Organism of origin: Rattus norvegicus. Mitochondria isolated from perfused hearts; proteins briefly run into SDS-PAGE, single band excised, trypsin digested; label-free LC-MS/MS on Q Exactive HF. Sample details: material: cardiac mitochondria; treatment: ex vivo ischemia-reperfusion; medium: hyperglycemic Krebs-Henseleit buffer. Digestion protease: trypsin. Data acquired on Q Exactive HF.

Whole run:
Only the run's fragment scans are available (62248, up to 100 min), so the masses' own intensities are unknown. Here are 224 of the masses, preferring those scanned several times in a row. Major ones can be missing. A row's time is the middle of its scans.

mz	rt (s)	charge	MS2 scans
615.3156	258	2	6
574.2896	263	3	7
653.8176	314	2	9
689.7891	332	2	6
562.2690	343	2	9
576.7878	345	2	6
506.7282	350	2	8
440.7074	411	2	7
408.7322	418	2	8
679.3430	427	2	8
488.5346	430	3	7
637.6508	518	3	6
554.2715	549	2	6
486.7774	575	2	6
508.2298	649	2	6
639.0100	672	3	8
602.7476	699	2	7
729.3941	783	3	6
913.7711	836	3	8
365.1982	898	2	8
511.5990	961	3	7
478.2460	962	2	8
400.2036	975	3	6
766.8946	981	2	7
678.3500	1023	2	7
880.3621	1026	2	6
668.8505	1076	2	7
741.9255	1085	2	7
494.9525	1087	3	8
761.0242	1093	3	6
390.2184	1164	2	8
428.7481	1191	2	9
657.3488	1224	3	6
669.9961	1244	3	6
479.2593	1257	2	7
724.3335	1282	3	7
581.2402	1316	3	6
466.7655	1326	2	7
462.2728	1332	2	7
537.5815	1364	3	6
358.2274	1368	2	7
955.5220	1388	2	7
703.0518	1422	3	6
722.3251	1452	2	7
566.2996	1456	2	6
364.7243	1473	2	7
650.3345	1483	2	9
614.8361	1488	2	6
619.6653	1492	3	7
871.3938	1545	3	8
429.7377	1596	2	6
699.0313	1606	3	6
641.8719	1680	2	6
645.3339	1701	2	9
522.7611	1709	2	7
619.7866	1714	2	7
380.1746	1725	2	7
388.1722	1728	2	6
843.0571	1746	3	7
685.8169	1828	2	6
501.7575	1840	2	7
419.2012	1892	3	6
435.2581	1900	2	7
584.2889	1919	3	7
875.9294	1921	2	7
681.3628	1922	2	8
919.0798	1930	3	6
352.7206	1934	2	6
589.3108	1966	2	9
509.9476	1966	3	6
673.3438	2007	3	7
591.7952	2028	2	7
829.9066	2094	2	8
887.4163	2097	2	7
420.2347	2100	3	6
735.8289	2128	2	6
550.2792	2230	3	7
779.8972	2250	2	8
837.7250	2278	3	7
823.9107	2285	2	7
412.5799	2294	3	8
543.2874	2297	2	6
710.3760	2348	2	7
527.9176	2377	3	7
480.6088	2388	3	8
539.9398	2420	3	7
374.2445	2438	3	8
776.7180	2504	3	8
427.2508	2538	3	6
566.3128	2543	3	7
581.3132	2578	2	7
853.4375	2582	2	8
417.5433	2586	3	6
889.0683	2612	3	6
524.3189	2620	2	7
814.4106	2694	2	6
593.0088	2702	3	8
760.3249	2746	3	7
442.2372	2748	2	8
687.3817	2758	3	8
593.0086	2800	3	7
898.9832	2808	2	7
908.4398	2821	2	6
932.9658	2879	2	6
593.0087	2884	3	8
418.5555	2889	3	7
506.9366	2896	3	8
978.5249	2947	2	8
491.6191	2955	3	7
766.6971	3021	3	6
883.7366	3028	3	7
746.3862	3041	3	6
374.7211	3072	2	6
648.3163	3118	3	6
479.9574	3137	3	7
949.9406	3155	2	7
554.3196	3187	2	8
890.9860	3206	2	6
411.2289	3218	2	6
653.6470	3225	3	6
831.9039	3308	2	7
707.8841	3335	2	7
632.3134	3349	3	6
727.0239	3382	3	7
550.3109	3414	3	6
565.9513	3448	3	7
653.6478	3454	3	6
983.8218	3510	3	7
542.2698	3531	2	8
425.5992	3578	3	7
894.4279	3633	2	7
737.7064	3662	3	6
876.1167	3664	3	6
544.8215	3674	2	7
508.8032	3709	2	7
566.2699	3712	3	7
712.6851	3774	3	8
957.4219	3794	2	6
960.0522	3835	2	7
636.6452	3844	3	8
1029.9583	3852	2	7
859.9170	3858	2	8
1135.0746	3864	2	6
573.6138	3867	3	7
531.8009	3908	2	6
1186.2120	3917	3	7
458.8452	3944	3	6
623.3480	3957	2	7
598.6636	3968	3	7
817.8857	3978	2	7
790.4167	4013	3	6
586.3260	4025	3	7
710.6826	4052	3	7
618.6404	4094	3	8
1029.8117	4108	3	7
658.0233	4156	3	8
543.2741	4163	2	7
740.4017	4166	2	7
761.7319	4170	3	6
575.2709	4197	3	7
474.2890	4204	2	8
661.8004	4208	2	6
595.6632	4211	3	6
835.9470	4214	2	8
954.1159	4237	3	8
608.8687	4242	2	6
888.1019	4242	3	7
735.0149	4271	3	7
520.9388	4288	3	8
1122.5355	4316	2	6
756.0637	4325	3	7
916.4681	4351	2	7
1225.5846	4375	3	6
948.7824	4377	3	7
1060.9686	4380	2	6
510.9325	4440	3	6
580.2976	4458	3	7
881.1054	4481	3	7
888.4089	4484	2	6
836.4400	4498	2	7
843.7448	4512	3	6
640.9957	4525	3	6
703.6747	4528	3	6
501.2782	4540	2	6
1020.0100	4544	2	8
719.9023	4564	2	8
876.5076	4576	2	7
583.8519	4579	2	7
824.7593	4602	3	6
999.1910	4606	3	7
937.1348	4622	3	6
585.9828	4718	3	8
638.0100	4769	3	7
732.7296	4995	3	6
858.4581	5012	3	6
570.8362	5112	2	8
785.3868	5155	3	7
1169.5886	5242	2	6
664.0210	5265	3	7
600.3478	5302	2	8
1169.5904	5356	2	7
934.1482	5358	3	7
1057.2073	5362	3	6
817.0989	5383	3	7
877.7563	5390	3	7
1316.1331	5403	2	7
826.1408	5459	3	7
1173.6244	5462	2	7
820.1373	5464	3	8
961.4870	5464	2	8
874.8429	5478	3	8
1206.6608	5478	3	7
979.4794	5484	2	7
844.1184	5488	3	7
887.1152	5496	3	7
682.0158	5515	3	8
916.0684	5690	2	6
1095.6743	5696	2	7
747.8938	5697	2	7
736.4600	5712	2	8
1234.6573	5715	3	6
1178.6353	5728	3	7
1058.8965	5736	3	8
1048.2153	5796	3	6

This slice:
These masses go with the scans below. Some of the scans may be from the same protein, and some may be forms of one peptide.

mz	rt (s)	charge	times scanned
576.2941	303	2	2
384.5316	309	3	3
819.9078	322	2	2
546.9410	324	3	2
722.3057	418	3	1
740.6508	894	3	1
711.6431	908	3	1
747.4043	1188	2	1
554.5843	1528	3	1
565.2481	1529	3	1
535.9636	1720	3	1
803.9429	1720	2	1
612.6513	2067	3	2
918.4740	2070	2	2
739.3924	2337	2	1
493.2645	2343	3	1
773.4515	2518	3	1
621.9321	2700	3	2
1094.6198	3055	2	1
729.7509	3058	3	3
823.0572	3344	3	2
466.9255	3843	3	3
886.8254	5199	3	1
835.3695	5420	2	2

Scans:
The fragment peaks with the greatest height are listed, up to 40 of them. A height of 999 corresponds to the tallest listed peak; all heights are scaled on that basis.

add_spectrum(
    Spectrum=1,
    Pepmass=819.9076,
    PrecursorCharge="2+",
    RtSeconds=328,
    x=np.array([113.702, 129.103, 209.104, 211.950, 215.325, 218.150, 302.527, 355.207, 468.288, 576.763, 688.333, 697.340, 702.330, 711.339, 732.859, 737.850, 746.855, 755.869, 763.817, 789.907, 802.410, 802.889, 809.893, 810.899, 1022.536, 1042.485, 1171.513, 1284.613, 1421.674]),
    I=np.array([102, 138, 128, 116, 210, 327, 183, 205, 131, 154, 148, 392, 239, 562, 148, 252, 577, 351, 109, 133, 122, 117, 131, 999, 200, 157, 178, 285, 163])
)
First choice: EETKEGRPDEIHAK
Match confidence: 90%
Peaks accounted for: y1-H2O 129.10, internal HA 209.10, y2 218.15, y3 355.21, y4 468.29, b12-H2O 2+ 702.33, b12 2+ 711.34, b13-H2O 2+ 737.85, b13 2+ 746.86, p-H2O 2+ 810.90, y9 1022.54, b9 1042.49, b10 1171.51, b11 1284.61, b12 1421.67

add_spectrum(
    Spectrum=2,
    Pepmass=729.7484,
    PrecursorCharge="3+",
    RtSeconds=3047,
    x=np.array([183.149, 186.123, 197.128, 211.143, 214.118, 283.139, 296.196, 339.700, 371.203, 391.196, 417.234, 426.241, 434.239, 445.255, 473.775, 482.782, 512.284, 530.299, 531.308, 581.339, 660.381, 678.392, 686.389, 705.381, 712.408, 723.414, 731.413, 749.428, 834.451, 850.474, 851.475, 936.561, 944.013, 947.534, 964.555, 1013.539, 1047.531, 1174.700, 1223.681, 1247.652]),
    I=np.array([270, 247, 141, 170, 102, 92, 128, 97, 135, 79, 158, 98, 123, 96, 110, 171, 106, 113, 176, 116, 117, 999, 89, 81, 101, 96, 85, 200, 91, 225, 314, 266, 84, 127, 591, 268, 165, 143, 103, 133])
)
First choice: QLVRPEQLPIYTAPPLHSK
Match confidence: 99%
Peaks accounted for: internal LP-CO 183.15, internal LP 211.14, y6 2+ 339.70, y3 371.20, b7-H2O 2+ 417.23, b7 2+ 426.24, internal PPLH 445.26, b8-H2O 2+ 473.78, b8 2+ 482.78, b9 2+ 531.31, y5 581.34, y6-H2O 660.38, y6 678.39, b6 723.41, y7-H2O 731.41, y7 749.43, b7-NH3 834.45, y8 850.47, b7 851.48, a8 936.56, b8-NH3 947.53, b8 964.56, y9 1013.54, b10 1174.70, y11 1223.68

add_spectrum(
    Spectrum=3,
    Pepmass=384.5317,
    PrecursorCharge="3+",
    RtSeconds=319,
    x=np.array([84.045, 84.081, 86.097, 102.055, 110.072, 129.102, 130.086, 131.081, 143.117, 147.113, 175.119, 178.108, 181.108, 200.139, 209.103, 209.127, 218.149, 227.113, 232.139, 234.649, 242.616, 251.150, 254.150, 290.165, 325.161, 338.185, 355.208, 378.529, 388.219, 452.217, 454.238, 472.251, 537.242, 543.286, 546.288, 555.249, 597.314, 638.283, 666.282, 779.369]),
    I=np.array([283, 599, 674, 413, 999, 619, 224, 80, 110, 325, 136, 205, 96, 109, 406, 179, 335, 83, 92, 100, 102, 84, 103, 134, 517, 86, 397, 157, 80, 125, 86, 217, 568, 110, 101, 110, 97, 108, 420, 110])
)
Compared with scan 1, this peptide measures about 487.23 Da lighter. The peaks in common include that scan's y2 and y3. Moved by the same mass: scan 1's b9 to 555.25 (b5 here).
First choice: EGRPDEIHAK
Match confidence: 99%
Peaks accounted for: Imm-E-H2O 84.05, Imm-K-NH3 84.08, Imm-L/I 86.10, a1 102.06, Imm-H 110.07, y1-H2O 129.10, y1-NH3 130.09, y1 147.11, y3 2+ 178.11, internal HA-CO 181.11, y2-H2O 200.14, internal HA 209.10, y2 218.15, y4 2+ 234.65, internal IH 251.15, y5-H2O 2+ 290.17, b3-H2O 325.16, y3-NH3 338.19, y3 355.21, p-H2O 3+ 378.53, b5-H2O 537.24, b5 555.25, b6-H2O 666.28, b7-H2O 779.37

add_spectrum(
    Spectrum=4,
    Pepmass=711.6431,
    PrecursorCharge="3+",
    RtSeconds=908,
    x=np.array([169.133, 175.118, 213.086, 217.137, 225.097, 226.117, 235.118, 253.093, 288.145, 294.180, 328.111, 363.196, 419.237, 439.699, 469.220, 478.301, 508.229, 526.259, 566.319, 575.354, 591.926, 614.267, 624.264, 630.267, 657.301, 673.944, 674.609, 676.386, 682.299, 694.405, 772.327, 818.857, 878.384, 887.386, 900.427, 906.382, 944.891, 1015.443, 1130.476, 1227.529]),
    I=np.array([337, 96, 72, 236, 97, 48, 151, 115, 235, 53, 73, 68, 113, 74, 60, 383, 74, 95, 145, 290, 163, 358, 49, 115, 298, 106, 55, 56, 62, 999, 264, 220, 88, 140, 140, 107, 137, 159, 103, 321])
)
First choice: LMDHGQSHPDDKDMYSTR
Match confidence: 99%
Peaks accounted for: y1 175.12, internal PD 213.09, a2 217.14, internal SH 225.10, internal HP 235.12, internal DH 253.09, internal PDD 328.11, y3 363.20, y8 2+ 508.23, y4 526.26, y15 3+ 591.93, y10 2+ 614.27, y16 3+ 630.27, y5 657.30, y17 3+ 673.94, b6 682.30, y6 772.33, y14 2+ 818.86, y15-H2O 2+ 878.38, y15 2+ 887.39, y7 900.43, b8 906.38, y16 2+ 944.89, y8 1015.44, y9 1130.48, y10 1227.53

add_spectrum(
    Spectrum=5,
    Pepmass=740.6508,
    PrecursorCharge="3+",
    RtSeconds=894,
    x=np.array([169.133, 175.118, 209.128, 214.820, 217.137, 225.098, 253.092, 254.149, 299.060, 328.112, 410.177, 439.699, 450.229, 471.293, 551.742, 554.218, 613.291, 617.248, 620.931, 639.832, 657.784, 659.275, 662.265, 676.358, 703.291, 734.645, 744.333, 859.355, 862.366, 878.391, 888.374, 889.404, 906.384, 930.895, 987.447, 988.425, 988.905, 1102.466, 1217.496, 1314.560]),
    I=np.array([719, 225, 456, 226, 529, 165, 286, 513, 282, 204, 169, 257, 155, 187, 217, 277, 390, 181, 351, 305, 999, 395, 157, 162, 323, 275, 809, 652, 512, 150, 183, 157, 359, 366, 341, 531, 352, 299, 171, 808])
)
Compared with scan 4, the neutral mass is about 87.02 Da heavier. Shared peaks include that scan's b8. Moved by the same mass: scan 4's y3 to 450.23 (y4 here), y4 to 613.29 (y5 here), y5 to 744.33 (y6 here), y6 to 859.36 (y7 here), y7 to 987.45 (y8 here).
First choice: LMDHGQSHPDDKDMYSTRS
Match confidence: 99%
Peaks accounted for: a2 217.14, internal SH 225.10, internal DH 253.09, internal PDD 328.11, internal HGQS 410.18, y4 450.23, y9 2+ 551.74, y5 613.29, b11 2+ 617.25, y16 3+ 620.93, y11 2+ 657.78, y17 3+ 659.28, p-H2O 3+ 734.65, y6 744.33, y7 859.36, y15 2+ 862.37, a8 878.39, b8-H2O 888.37, b8 906.38, y16 2+ 930.90, y8 987.45, y17 2+ 988.43, y9 1102.47, y10 1217.50, y11 1314.56

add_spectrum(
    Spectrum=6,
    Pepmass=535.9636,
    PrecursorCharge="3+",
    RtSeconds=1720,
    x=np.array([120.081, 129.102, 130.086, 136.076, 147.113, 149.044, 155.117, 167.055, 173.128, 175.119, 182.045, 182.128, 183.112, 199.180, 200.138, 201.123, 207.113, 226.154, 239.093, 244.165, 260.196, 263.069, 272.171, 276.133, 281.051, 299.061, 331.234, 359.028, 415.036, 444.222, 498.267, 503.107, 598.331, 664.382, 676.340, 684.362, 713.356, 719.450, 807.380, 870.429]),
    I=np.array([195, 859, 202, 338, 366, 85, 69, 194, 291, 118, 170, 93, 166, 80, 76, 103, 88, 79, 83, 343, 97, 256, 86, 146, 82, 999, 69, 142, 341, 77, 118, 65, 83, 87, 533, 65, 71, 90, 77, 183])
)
First choice: KAYATSHQIFQAIK
Match confidence: 90%
Peaks accounted for: Imm-F 120.08, y1-H2O 129.10, y1-NH3 130.09, Imm-Y 136.08, y1 147.11, b2-H2O 182.13, b2-NH3 183.11, b2 200.14, y2 260.20, y3 331.23, b8 2+ 444.22, y6 719.45

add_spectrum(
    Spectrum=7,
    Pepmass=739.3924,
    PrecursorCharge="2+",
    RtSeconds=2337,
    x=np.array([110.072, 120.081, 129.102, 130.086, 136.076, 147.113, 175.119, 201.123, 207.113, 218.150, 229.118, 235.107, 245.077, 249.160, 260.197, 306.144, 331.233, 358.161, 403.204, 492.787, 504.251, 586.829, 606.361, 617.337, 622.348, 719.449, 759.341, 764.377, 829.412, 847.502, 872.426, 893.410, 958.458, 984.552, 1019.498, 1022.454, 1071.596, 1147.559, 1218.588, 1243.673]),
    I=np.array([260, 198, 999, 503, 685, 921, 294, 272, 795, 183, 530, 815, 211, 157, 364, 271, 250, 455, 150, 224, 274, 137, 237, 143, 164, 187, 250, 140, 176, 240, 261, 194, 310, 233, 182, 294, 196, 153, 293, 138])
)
Relative to scan 6, this peptide measures about 128.10 Da lighter. Shared peaks include that scan's y1, y2, y3 and y6.
First choice: AYATSHQIFQAIK
Match confidence: 99%
Peaks accounted for: Imm-H 110.07, Imm-F 120.08, y1-H2O 129.10, y1-NH3 130.09, Imm-Y 136.08, y1 147.11, a2 207.11, b2 235.11, y2 260.20, b3 306.14, y3 331.23, y8 2+ 492.79, y10 2+ 586.83, y5 606.36, y11 2+ 622.35, y6 719.45, b7 759.34, y7 847.50, b8 872.43, y8 984.55, b9 1019.50, y9 1071.60, b10 1147.56, b11 1218.59, y11 1243.67
Another precursor seems to contribute: IDEVEEM[Oxidation]LTNNR, charge 2, m/z 739.84; its peaks: y1 175.12, b2 229.12, b3 358.16, y3 403.20, y4 504.25, y5 617.34, y7 893.41, y8 1022.45

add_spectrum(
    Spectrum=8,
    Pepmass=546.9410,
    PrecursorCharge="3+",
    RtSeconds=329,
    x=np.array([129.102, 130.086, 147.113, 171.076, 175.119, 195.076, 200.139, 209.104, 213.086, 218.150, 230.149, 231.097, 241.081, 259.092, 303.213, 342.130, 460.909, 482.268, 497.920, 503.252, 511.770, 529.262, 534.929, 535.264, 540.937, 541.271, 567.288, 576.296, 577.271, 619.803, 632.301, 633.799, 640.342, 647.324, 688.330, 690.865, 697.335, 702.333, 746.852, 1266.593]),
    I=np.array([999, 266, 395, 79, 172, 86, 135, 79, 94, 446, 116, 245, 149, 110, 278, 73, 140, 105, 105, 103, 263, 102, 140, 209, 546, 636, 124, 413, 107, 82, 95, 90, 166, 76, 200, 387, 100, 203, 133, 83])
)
First choice: EETKEGRPDEIHAK
Match confidence: 90%
Peaks accounted for: y1-H2O 129.10, y1-NH3 130.09, y1 147.11, y2-H2O 200.14, internal HA 209.10, internal PD 213.09, y2 218.15, internal TK 230.15, a2 231.10, b2-H2O 241.08, b2 259.09, b3-H2O 342.13, y12 3+ 460.91, y9 2+ 511.77, p-H2O 3+ 540.94, p-NH3 3+ 541.27, y10-H2O 2+ 567.29, y10 2+ 576.30, b11-H2O 2+ 633.80, y11 2+ 640.34, y12 2+ 690.87, b12-H2O 2+ 702.33, b13 2+ 746.85, b11-H2O 1266.59

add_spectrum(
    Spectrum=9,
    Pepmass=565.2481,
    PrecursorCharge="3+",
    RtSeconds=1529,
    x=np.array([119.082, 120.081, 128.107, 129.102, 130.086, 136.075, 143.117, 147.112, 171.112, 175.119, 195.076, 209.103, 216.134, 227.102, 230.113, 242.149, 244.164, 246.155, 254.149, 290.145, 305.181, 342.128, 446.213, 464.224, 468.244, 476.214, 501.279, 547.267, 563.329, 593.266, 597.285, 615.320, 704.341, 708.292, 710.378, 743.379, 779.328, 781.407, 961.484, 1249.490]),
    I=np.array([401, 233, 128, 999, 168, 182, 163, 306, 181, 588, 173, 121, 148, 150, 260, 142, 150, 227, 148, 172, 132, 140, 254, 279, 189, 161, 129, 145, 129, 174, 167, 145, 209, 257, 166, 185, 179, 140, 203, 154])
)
First choice: TQSKPEDEADEW[Dioxidation]AR
Match confidence: 90%
Peaks accounted for: y1 175.12, b2 230.11, y2 246.16, internal PED 342.13, y3-H2O 446.21, y3 464.22, y4 593.27, y5 708.29, y6 779.33, y10 1249.49

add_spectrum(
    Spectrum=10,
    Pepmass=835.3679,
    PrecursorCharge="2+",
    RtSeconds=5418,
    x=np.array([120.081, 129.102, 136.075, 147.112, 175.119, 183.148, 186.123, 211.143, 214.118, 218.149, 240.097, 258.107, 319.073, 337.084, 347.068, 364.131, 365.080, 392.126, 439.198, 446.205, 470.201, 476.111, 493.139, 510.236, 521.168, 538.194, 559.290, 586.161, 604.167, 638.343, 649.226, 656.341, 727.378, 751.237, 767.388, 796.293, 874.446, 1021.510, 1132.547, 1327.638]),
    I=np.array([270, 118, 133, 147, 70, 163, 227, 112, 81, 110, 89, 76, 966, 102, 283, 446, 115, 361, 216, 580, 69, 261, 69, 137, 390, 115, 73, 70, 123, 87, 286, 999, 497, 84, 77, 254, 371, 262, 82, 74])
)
First choice: C[Nethylmaleimide]YEQFFAPIC[Nethylmaleimide]AK
Match confidence: 90%
Peaks accounted for: Imm-F 120.08, y1-H2O 129.10, Imm-Y 136.08, y1 147.11, internal PI-CO 183.15, internal PI 211.14, y2 218.15, internal EQ-H2O 240.10, internal EQ 258.11, a2 364.13, b2 392.13, internal PIC[Nethylmaleimide] 439.20, y3 446.21, internal APIC[Nethylmaleimide] 510.24, b3 521.17, y4 559.29, b4 649.23, y5 656.34, y6 727.38, b5 796.29, y7 874.45, y8 1021.51, y9-NH3 1132.55

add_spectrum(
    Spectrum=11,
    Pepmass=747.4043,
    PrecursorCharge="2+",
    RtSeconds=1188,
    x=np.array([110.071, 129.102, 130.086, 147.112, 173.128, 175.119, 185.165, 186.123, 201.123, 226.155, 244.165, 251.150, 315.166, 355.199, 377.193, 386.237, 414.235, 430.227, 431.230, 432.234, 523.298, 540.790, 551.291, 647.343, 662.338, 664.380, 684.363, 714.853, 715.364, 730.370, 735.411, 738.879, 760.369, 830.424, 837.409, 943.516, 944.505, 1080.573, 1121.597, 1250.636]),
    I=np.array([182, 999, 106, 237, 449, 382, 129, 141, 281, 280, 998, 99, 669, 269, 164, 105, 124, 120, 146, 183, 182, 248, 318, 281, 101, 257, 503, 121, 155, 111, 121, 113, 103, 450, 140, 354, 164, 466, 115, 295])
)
First choice: SINVHLAKEEEPK
Match confidence: 99%
Peaks accounted for: Imm-H 110.07, y1-H2O 129.10, y1-NH3 130.09, y1 147.11, a2 173.13, b2 201.12, y2-H2O 226.16, y2 244.17, internal HL 251.15, b3 315.17, y3-H2O 355.20, a4 386.24, b4 414.24, a5 523.30, y9 2+ 540.79, b5 551.29, y11 2+ 647.34, b6 664.38, b7 735.41, p-NH3 2+ 738.88, y7 830.42, y8 943.52, y9 1080.57, b10 1121.60, b11 1250.64

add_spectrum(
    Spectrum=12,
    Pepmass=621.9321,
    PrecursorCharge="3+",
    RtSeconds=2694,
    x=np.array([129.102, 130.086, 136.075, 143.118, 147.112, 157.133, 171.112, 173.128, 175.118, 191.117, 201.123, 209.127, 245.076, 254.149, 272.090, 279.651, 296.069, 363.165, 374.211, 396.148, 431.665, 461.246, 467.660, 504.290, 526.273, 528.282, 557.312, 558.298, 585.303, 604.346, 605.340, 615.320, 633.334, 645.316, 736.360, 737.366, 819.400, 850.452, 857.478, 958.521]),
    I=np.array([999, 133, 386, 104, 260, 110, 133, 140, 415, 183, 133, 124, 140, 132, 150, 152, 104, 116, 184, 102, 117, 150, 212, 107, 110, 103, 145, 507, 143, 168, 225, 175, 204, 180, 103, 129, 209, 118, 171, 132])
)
First choice: unknown

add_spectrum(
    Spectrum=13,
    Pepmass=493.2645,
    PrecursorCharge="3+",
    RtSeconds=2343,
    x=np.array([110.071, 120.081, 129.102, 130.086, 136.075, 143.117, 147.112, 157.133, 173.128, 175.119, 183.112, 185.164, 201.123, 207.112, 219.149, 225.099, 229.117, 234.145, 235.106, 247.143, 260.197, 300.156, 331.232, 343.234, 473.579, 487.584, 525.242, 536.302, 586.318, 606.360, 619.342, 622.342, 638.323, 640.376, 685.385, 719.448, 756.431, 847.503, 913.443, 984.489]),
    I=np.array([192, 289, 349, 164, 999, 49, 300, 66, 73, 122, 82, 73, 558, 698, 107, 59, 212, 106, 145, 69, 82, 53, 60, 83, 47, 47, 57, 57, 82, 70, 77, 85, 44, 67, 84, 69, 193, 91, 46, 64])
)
The same neutral mass as scan 7, in a different charge state and at about the same time. The peaks in common include scan 7's b2, y1, y2, y3, y5, y6, y7 and y11 2+.
First choice: AYATSHQIFQAIK
Match confidence: 99%
Peaks accounted for: Imm-H 110.07, Imm-F 120.08, y1-H2O 129.10, y1-NH3 130.09, Imm-Y 136.08, y1 147.11, a2 207.11, internal SH 225.10, b2 235.11, y2 260.20, y3 331.23, p-NH3 3+ 487.58, y9 2+ 536.30, y5 606.36, y11 2+ 622.34, y6 719.45, y7 847.50

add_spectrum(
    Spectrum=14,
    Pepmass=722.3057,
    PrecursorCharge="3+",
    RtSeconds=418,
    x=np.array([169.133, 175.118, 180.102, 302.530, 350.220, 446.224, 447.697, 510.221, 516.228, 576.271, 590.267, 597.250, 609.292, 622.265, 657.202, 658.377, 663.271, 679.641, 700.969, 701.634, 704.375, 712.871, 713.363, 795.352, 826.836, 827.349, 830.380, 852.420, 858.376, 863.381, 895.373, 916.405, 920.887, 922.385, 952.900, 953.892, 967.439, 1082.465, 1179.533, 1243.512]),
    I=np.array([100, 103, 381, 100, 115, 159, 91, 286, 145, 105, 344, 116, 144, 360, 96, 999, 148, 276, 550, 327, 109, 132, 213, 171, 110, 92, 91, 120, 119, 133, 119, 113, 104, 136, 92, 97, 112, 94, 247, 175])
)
First choice: LM[Oxidation]DHGQSHPDDKDM[Oxidation]YSTR
Match confidence: 90%
Peaks accounted for: y1 175.12, b9 2+ 510.22, y8 2+ 516.23, y10-CH4SO 2+ 590.27, y10 2+ 622.27, p-CH4SO 3+ 700.97, y14 2+ 826.84, y7-CH4SO 852.42, y15-CH4SO 2+ 863.38, y15 2+ 895.37, y7 916.41, y16-CH4SO 2+ 920.89, b8 922.39, y16 2+ 952.90, y8-CH4SO 967.44, y9-CH4SO 1082.47, y10 1243.51

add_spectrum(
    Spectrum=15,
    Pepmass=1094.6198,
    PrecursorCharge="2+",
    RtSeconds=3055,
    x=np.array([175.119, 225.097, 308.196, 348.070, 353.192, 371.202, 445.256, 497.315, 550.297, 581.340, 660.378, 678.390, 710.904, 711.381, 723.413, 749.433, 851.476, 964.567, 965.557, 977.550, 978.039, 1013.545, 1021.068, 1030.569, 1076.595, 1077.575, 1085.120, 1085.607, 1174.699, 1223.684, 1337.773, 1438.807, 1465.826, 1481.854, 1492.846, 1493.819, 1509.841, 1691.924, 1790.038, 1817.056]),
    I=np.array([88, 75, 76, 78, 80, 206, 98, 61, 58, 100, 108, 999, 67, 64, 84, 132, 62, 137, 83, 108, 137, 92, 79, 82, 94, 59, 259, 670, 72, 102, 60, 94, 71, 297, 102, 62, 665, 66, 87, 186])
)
First choice: QLVRPEQLPIYTAPPLHSK selected as M+1
Match confidence: 99%
Peaks accounted for: internal HS 225.10, internal PPL 308.20, y3-H2O 353.19, y3 371.20, internal PPLH 445.26, b4 497.32, y5 581.34, y6-H2O 660.38, y6 678.39, b12-H2O 2+ 710.90, b12-NH3 2+ 711.38, b6 723.41, y7 749.43, b7 851.48, b8 964.57, b17 2+ 977.55, y9 1013.55, b18 2+ 1021.07, p-H2O 2+ 1085.12, p-NH3 2+ 1085.61, b10 1174.70, y11 1223.68, b11 1337.77, b12 1438.81, a13 1481.85, b13 1509.84, b16 1817.06

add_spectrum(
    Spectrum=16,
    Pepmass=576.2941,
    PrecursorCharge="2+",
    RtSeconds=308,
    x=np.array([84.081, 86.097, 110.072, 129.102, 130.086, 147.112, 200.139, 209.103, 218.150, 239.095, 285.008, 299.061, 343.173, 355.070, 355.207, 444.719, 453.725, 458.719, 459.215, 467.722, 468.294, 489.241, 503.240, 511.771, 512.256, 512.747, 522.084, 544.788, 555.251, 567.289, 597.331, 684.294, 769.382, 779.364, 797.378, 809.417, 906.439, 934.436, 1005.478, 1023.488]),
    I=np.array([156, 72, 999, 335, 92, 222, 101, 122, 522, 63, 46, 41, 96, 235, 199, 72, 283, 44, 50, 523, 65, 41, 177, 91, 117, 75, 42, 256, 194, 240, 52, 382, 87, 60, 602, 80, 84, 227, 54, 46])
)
The same neutral mass as scan 3, at another charge and at about the same time. Recurring here: that scan's b5, y1, y2 and y3.
First choice: EGRPDEIHAK
Match confidence: 99%
Peaks accounted for: Imm-K-NH3 84.08, Imm-L/I 86.10, Imm-H 110.07, y1-H2O 129.10, y1-NH3 130.09, y1 147.11, y2-H2O 200.14, internal HA 209.10, y2 218.15, b3 343.17, y3 355.21, b8-H2O 2+ 458.72, b8 2+ 467.72, y4 468.29, b9 2+ 503.24, y9 2+ 511.77, b5 555.25, p-H2O 2+ 567.29, y5 597.33, b6 684.29, a7 769.38, b7-H2O 779.36, b7 797.38, y7 809.42, a8 906.44, b8 934.44, b9 1005.48

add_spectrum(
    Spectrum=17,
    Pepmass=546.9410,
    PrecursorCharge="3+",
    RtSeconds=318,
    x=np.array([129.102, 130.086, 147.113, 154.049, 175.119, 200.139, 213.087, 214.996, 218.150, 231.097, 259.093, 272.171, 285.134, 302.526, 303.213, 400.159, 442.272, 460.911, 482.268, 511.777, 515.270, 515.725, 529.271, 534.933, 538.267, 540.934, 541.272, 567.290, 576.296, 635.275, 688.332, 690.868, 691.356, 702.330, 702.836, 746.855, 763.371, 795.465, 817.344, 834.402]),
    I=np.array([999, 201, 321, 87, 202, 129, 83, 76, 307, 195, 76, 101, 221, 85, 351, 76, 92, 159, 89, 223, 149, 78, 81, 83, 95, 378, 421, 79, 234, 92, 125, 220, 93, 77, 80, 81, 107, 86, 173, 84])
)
The same precursor as scan 8 and at about the same time. Recurring here: that scan's b2, b13 2+, y1, y2, y9 2+, y10 2+, y12 2+ and y12 3+.
First choice: EETKEGRPDEIHAK
Match confidence: 90%
Peaks accounted for: y1-H2O 129.10, y1-NH3 130.09, y1 147.11, y2-H2O 200.14, internal PD 213.09, y2 218.15, a2 231.10, b2 259.09, y12 3+ 460.91, y9 2+ 511.78, p-H2O 3+ 540.93, p-NH3 3+ 541.27, y10-H2O 2+ 567.29, y10 2+ 576.30, y12 2+ 690.87, b12-H2O 2+ 702.33, b12-H2O 2+ M+1 702.84, b13 2+ 746.86

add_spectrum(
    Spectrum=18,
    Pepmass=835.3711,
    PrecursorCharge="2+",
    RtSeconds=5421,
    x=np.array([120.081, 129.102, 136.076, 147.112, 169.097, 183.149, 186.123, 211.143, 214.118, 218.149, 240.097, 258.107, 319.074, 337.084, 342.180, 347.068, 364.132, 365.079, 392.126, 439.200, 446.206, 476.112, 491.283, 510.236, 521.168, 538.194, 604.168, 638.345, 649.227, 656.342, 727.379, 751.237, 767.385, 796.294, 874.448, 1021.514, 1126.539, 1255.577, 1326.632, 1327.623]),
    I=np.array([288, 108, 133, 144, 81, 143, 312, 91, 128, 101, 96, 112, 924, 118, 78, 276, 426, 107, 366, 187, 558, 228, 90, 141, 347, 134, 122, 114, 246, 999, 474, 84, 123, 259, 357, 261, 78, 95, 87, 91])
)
Same precursor as scan 10 and at about the same time. Shared peaks include that scan's b5, y1, y2, y3, y5, y6, y7 and y8.
First choice: C[Nethylmaleimide]YEQFFAPIC[Nethylmaleimide]AK
Match confidence: 99%
Peaks accounted for: Imm-F 120.08, y1-H2O 129.10, Imm-Y 136.08, y1 147.11, internal AP 169.10, internal PI-CO 183.15, internal PI 211.14, y2 218.15, internal EQ-H2O 240.10, internal EQ 258.11, a2 364.13, b2 392.13, internal PIC[Nethylmaleimide] 439.20, y3 446.21, internal APIC[Nethylmaleimide] 510.24, b3 521.17, b4 649.23, y5 656.34, y6 727.38, b5 796.29, y7 874.45, y8 1021.51

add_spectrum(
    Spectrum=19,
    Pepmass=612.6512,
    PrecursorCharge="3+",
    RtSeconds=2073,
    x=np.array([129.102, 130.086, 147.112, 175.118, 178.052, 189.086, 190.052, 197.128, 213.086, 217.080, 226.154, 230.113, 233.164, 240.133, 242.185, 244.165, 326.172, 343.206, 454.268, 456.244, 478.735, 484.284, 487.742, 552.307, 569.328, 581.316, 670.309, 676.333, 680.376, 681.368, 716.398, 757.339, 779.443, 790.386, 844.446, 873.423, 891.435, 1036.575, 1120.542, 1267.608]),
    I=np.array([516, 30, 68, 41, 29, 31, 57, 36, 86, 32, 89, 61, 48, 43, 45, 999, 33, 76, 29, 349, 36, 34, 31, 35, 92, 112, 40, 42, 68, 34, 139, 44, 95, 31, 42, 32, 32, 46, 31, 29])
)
First choice: IKSESTSGTTQFIPDPK
Match confidence: 99%
Peaks accounted for: y1-H2O 129.10, y1-NH3 130.09, y1 147.11, internal ST 189.09, internal PD 213.09, internal SE 217.08, y2-H2O 226.15, internal TQ 230.11, b2 242.19, y2 244.17, internal IPD 326.17, y4 456.24, b10-H2O 2+ 487.74, y5-NH3 552.31, y5 569.33, y6 716.40, b8 790.39, y7 844.45, b9-H2O 873.42, b9 891.44, b11 1120.54, b12 1267.61

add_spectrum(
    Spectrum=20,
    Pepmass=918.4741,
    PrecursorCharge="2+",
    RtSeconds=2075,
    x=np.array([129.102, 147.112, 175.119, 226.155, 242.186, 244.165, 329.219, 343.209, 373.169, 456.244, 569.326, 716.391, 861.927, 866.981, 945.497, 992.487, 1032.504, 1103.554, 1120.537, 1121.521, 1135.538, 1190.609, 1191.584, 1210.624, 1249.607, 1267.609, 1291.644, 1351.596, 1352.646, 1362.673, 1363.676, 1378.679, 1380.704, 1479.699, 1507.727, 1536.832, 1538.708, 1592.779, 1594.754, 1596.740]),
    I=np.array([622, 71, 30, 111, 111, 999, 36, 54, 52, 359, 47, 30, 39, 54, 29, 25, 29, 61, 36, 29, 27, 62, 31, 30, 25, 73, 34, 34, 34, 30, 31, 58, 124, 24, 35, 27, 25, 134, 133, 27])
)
Same neutral mass as scan 19, at another charge and at about the same time. Shared peaks include scan 19's b2, b11, b12, y1, y2, y4, y5 and y6.
First choice: IKSESTSGTTQFIPDPK
Match confidence: 99%
Peaks accounted for: y1-H2O 129.10, y1 147.11, y2-H2O 226.16, b2 242.19, y2 244.17, b3 329.22, y4 456.24, y5 569.33, y6 716.39, y16 2+ 861.93, y8 945.50, b10 992.49, y10 1103.55, b11 1120.54, y11 1190.61, b12-H2O 1249.61, b12 1267.61, y12 1291.64, b13-H2O 1362.67, b13-NH3 1363.68, y13 1378.68, b13 1380.70, y14 1507.73, b15 1592.78, y15 1594.75

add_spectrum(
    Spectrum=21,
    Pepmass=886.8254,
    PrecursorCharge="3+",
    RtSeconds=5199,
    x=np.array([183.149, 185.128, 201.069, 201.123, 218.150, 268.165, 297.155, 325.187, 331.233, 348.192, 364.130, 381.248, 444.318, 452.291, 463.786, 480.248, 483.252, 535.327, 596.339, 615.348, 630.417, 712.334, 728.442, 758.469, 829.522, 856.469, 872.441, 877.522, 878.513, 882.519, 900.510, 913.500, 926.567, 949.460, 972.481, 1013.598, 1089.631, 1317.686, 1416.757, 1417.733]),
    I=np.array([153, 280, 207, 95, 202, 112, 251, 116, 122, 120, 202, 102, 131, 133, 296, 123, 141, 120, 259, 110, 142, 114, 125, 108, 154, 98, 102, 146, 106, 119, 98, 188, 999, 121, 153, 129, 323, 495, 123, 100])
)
First choice: IAYPLGLATLGATVC[Nethylmaleimide]YPAQSVIIAK
Match confidence: 99%
Peaks accounted for: b2 185.13, y2-NH3 201.12, y2 218.15, internal PLG 268.17, internal PAQ 297.16, y3 331.23, b3 348.19, internal PLGL 381.25, y4 444.32, y9 2+ 463.79, internal PAQSV 483.25, internal PAQSVI 596.34, b6 615.35, y6 630.42, b7 728.44, y7 758.47, y8 829.52, b9 900.51, y9 926.57, b10 1013.60, y10 1089.63, y11 1317.69, y12 1416.76

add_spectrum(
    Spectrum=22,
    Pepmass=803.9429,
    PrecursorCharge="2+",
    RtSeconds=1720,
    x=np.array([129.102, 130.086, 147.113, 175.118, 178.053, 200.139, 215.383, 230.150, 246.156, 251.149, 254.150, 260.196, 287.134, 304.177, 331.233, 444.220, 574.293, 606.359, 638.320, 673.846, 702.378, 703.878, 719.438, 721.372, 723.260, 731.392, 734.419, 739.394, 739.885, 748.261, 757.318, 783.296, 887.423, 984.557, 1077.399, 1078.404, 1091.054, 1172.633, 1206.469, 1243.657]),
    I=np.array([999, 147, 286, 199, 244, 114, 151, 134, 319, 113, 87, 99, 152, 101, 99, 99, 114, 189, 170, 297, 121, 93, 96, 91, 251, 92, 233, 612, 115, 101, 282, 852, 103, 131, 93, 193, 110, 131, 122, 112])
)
First choice: KAYATSHQIFQAIK selected as M+1
Match confidence: 99%
Peaks accounted for: y1-H2O 129.10, y1-NH3 130.09, y1 147.11, b2 200.14, y2 260.20, y3 331.23, b8 2+ 444.22, b10 2+ 574.29, y5 606.36, b11 2+ 638.32, b12 2+ 673.85, y12 2+ 703.88, y6 719.44, b13-H2O 2+ 721.37, y13 2+ 739.39, b8 887.42, y8 984.56, y10 1172.63, y11 1243.66

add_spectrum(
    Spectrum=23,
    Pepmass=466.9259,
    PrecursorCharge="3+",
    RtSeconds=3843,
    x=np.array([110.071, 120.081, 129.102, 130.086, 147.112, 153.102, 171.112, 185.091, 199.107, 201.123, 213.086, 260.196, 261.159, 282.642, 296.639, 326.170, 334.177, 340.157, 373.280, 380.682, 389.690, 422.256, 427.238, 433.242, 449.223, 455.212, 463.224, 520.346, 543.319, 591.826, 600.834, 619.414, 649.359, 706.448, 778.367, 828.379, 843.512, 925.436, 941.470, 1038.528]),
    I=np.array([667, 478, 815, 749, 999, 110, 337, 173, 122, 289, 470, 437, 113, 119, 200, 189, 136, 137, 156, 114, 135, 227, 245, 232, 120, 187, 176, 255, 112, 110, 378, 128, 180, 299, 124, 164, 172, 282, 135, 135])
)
First choice: TPDLEHSVFLLK
Match confidence: 99%
Peaks accounted for: Imm-H 110.07, Imm-F 120.08, y1-H2O 129.10, y1-NH3 130.09, y1 147.11, a2 171.11, internal PD-CO 185.09, b2 199.11, internal PD 213.09, y2 260.20, internal FL 261.16, internal PDL 326.17, internal SVF 334.18, y3 373.28, y7 2+ 422.26, y11 3+ 433.24, internal PDLE 455.21, y4 520.35, y9 2+ 543.32, y10-H2O 2+ 591.83, y10 2+ 600.83, y5 619.41, y11 2+ 649.36, y6 706.45, y7 843.51

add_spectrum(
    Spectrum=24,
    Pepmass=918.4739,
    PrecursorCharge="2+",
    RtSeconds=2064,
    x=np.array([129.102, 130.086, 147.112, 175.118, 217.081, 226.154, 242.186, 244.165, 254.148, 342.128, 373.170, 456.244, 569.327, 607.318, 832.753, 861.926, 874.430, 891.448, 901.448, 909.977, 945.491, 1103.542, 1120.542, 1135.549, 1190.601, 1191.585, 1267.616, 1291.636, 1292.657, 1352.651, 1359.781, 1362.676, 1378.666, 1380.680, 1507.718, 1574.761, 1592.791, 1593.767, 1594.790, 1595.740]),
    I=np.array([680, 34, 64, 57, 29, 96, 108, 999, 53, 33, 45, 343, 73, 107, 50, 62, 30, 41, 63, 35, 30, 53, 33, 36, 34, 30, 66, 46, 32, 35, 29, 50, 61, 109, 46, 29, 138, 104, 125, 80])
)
Same precursor as scan 20 and at about the same time. The peaks in common include scan 20's y4, y5, y8, y11, y12, y13, y14 and y16 2+.
First choice: IKSESTSGTTQFIPDPK
Match confidence: 99%
Peaks accounted for: y1-H2O 129.10, y1-NH3 130.09, y1 147.11, internal SE 217.08, y2-H2O 226.15, b2 242.19, y2 244.17, y4 456.24, y5 569.33, y16 2+ 861.93, b9-NH3 874.43, b9 891.45, y8 945.49, b11 1120.54, y11 1190.60, b12 1267.62, y12 1291.64, b13-H2O 1362.68, y13 1378.67, b13 1380.68, y14 1507.72, b15-H2O 1574.76, b15 1592.79

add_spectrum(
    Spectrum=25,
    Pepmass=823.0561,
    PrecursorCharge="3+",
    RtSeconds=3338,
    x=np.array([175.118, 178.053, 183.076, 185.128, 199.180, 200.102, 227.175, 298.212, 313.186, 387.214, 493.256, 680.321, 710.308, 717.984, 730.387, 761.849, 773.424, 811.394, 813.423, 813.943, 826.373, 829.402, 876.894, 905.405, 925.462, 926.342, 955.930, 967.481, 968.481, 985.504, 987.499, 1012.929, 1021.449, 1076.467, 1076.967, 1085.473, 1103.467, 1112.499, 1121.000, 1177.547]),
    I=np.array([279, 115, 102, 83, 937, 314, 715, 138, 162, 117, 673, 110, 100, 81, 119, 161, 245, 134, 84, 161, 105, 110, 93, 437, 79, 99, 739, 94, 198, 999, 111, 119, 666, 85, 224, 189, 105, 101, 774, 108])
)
First choice: ILAQMTGTEYMQDPDEEALRR
Match confidence: 99%
Peaks accounted for: y1 175.12, internal LA 185.13, a2 199.18, internal AQ 200.10, b2 227.18, b3 298.21, internal LAQ 313.19, y6 2+ 387.21, y8 2+ 493.26, y11 2+ 680.32, y12 2+ 761.85, y6 773.42, y13 2+ 826.37, y14 2+ 876.89, y15 2+ 905.41, y16 2+ 955.93, y8-NH3 968.48, y8 985.50, y17-NH3 2+ 1012.93, y17 2+ 1021.45, y18-H2O 2+ 1076.47, y18-NH3 2+ 1076.97, y18 2+ 1085.47, y19 2+ 1121.00, y20 2+ 1177.55

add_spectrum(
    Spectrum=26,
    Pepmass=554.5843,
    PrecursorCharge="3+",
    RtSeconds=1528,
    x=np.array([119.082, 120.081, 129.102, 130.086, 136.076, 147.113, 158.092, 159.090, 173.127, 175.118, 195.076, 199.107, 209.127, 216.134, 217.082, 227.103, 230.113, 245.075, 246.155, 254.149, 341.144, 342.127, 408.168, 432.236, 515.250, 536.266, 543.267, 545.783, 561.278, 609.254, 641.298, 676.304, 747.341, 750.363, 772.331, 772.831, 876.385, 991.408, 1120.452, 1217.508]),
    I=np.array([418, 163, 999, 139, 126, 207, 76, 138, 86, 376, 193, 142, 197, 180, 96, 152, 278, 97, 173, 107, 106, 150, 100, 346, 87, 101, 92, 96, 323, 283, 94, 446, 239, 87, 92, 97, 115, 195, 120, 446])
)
Compared with scan 9, the neutral mass is about 31.99 Da lighter. The peaks in common include that scan's b2, y1 and y2. Moved by the same mass: scan 9's y3 to 432.24, y4 to 561.28, y5 to 676.30, y6 to 747.34, y10 to 1217.51.
First choice: TQSKPEDEADEWAR
Match confidence: 99%
Peaks accounted for: y1-NH3 158.09, Imm-W 159.09, y1 175.12, internal PE-CO 199.11, internal SK 216.13, internal ED-CO 217.08, internal PE 227.10, b2 230.11, internal ED 245.08, y2 246.16, internal PED 342.13, y3 432.24, y4-H2O 543.27, y4 561.28, y10 2+ 609.25, y5 676.30, y6 747.34, y13-NH3 2+ 772.33, y13-NH3 2+ M+1 772.83, y7 876.39, y8 991.41, y9 1120.45, y10 1217.51

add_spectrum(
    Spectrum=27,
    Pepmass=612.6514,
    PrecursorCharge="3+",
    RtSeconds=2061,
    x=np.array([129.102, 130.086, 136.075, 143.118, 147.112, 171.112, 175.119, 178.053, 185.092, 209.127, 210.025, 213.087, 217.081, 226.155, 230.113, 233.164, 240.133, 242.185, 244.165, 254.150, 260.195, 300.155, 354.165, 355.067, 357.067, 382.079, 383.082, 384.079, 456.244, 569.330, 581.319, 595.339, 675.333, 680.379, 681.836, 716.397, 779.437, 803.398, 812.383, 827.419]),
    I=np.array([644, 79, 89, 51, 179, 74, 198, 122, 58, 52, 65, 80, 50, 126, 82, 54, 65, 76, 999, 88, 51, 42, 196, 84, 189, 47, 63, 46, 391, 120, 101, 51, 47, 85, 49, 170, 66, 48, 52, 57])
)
The same precursor as scan 19 and at about the same time. The peaks in common include that scan's b2, y1, y2, y4, y5 and y6.
First choice: IKSESTSGTTQFIPDPK
Match confidence: 90%
Peaks accounted for: y1-H2O 129.10, y1-NH3 130.09, y1 147.11, internal PD-CO 185.09, internal PD 213.09, internal SE 217.08, y2-H2O 226.16, internal TQ 230.11, b2 242.19, y2 244.17, y4 456.24, y5 569.33, y6 716.40, y7-NH3 827.42

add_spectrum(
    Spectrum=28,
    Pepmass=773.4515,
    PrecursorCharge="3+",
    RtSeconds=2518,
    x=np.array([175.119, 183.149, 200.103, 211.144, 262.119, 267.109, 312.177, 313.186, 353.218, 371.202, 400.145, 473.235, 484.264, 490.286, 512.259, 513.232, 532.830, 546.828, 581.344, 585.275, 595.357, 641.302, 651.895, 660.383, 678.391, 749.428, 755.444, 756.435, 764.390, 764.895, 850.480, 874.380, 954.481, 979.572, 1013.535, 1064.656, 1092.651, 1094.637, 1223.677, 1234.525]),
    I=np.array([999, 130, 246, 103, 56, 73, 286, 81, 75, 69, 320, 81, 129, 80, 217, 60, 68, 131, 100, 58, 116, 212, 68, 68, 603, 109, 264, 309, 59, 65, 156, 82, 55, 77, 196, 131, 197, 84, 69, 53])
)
First choice: KQLVRPEQLPIYTAPPLHSK selected as M+3
Match confidence: 90%
Peaks accounted for: b3-NH3 353.22, y3 371.20, b8 2+ 490.29, b9 2+ 546.83, y5 581.34, b10 2+ 595.36, b11 2+ 651.90, y6-H2O 660.38, y6 678.39, y7 749.43, y8 850.48, b8 979.57, y9 1013.54, a9 1064.66, b9 1092.65, y11 1223.68

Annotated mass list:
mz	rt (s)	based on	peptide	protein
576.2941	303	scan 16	EGRPDEIHAK	Apool
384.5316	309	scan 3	EGRPDEIHAK	Apool
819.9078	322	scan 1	EETKEGRPDEIHAK	Apool
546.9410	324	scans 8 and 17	EETKEGRPDEIHAK	Apool
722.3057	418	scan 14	LM[Oxidation]DHGQSHPDDKDM[Oxidation]YSTR	Apool
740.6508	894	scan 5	LMDHGQSHPDDKDMYSTRS	Apool
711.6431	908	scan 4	LMDHGQSHPDDKDMYSTR	Apool
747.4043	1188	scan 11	SINVHLAKEEEPK	Apool
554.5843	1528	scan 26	TQSKPEDEADEWAR	Ldb3
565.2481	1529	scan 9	TQSKPEDEADEW[Dioxidation]AR	Ldb3
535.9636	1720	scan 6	KAYATSHQIFQAIK	Apool
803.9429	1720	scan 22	KAYATSHQIFQAIK selected as M+1	Apool
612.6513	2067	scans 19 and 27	IKSESTSGTTQFIPDPK	Apool
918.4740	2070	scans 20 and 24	IKSESTSGTTQFIPDPK	Apool
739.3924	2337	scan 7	AYATSHQIFQAIK	Apool
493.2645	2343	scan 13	AYATSHQIFQAIK	Apool
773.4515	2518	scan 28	KQLVRPEQLPIYTAPPLHSK selected as M+3	Apool
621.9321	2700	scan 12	unassigned	-
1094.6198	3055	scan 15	QLVRPEQLPIYTAPPLHSK selected as M+1	Apool
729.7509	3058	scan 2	QLVRPEQLPIYTAPPLHSK	Apool
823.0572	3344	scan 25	ILAQMTGTEYMQDPDEEALRR	Ldb3
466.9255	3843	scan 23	TPDLEHSVFLLK	Apool
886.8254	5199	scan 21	IAYPLGLATLGATVC[Nethylmaleimide]YPAQSVIIAK	Apool
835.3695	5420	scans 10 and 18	C[Nethylmaleimide]YEQFFAPIC[Nethylmaleimide]AK	Ldb3

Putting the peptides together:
- Scans 1, 2, 3, 4, 5, 6, 7, 8, 11, 13, 14, 15, 16, 17, 19, 20, 21, 22, 23, 24, 27 and 28: 12 peptides of MICOS complex subunit (Apool, A6IV95). These scans cover residues 20-52, 138-162, 167-180, 197-222 and 230-265 of its 265 residues.
- Scans 9, 10, 18, 25 and 26: 3 peptides of LIM domain binding 3 (Ldb3, A0A0G2JYM0). These scans cover residues 255-268, 280-300 and 603-614 of its 729 residues.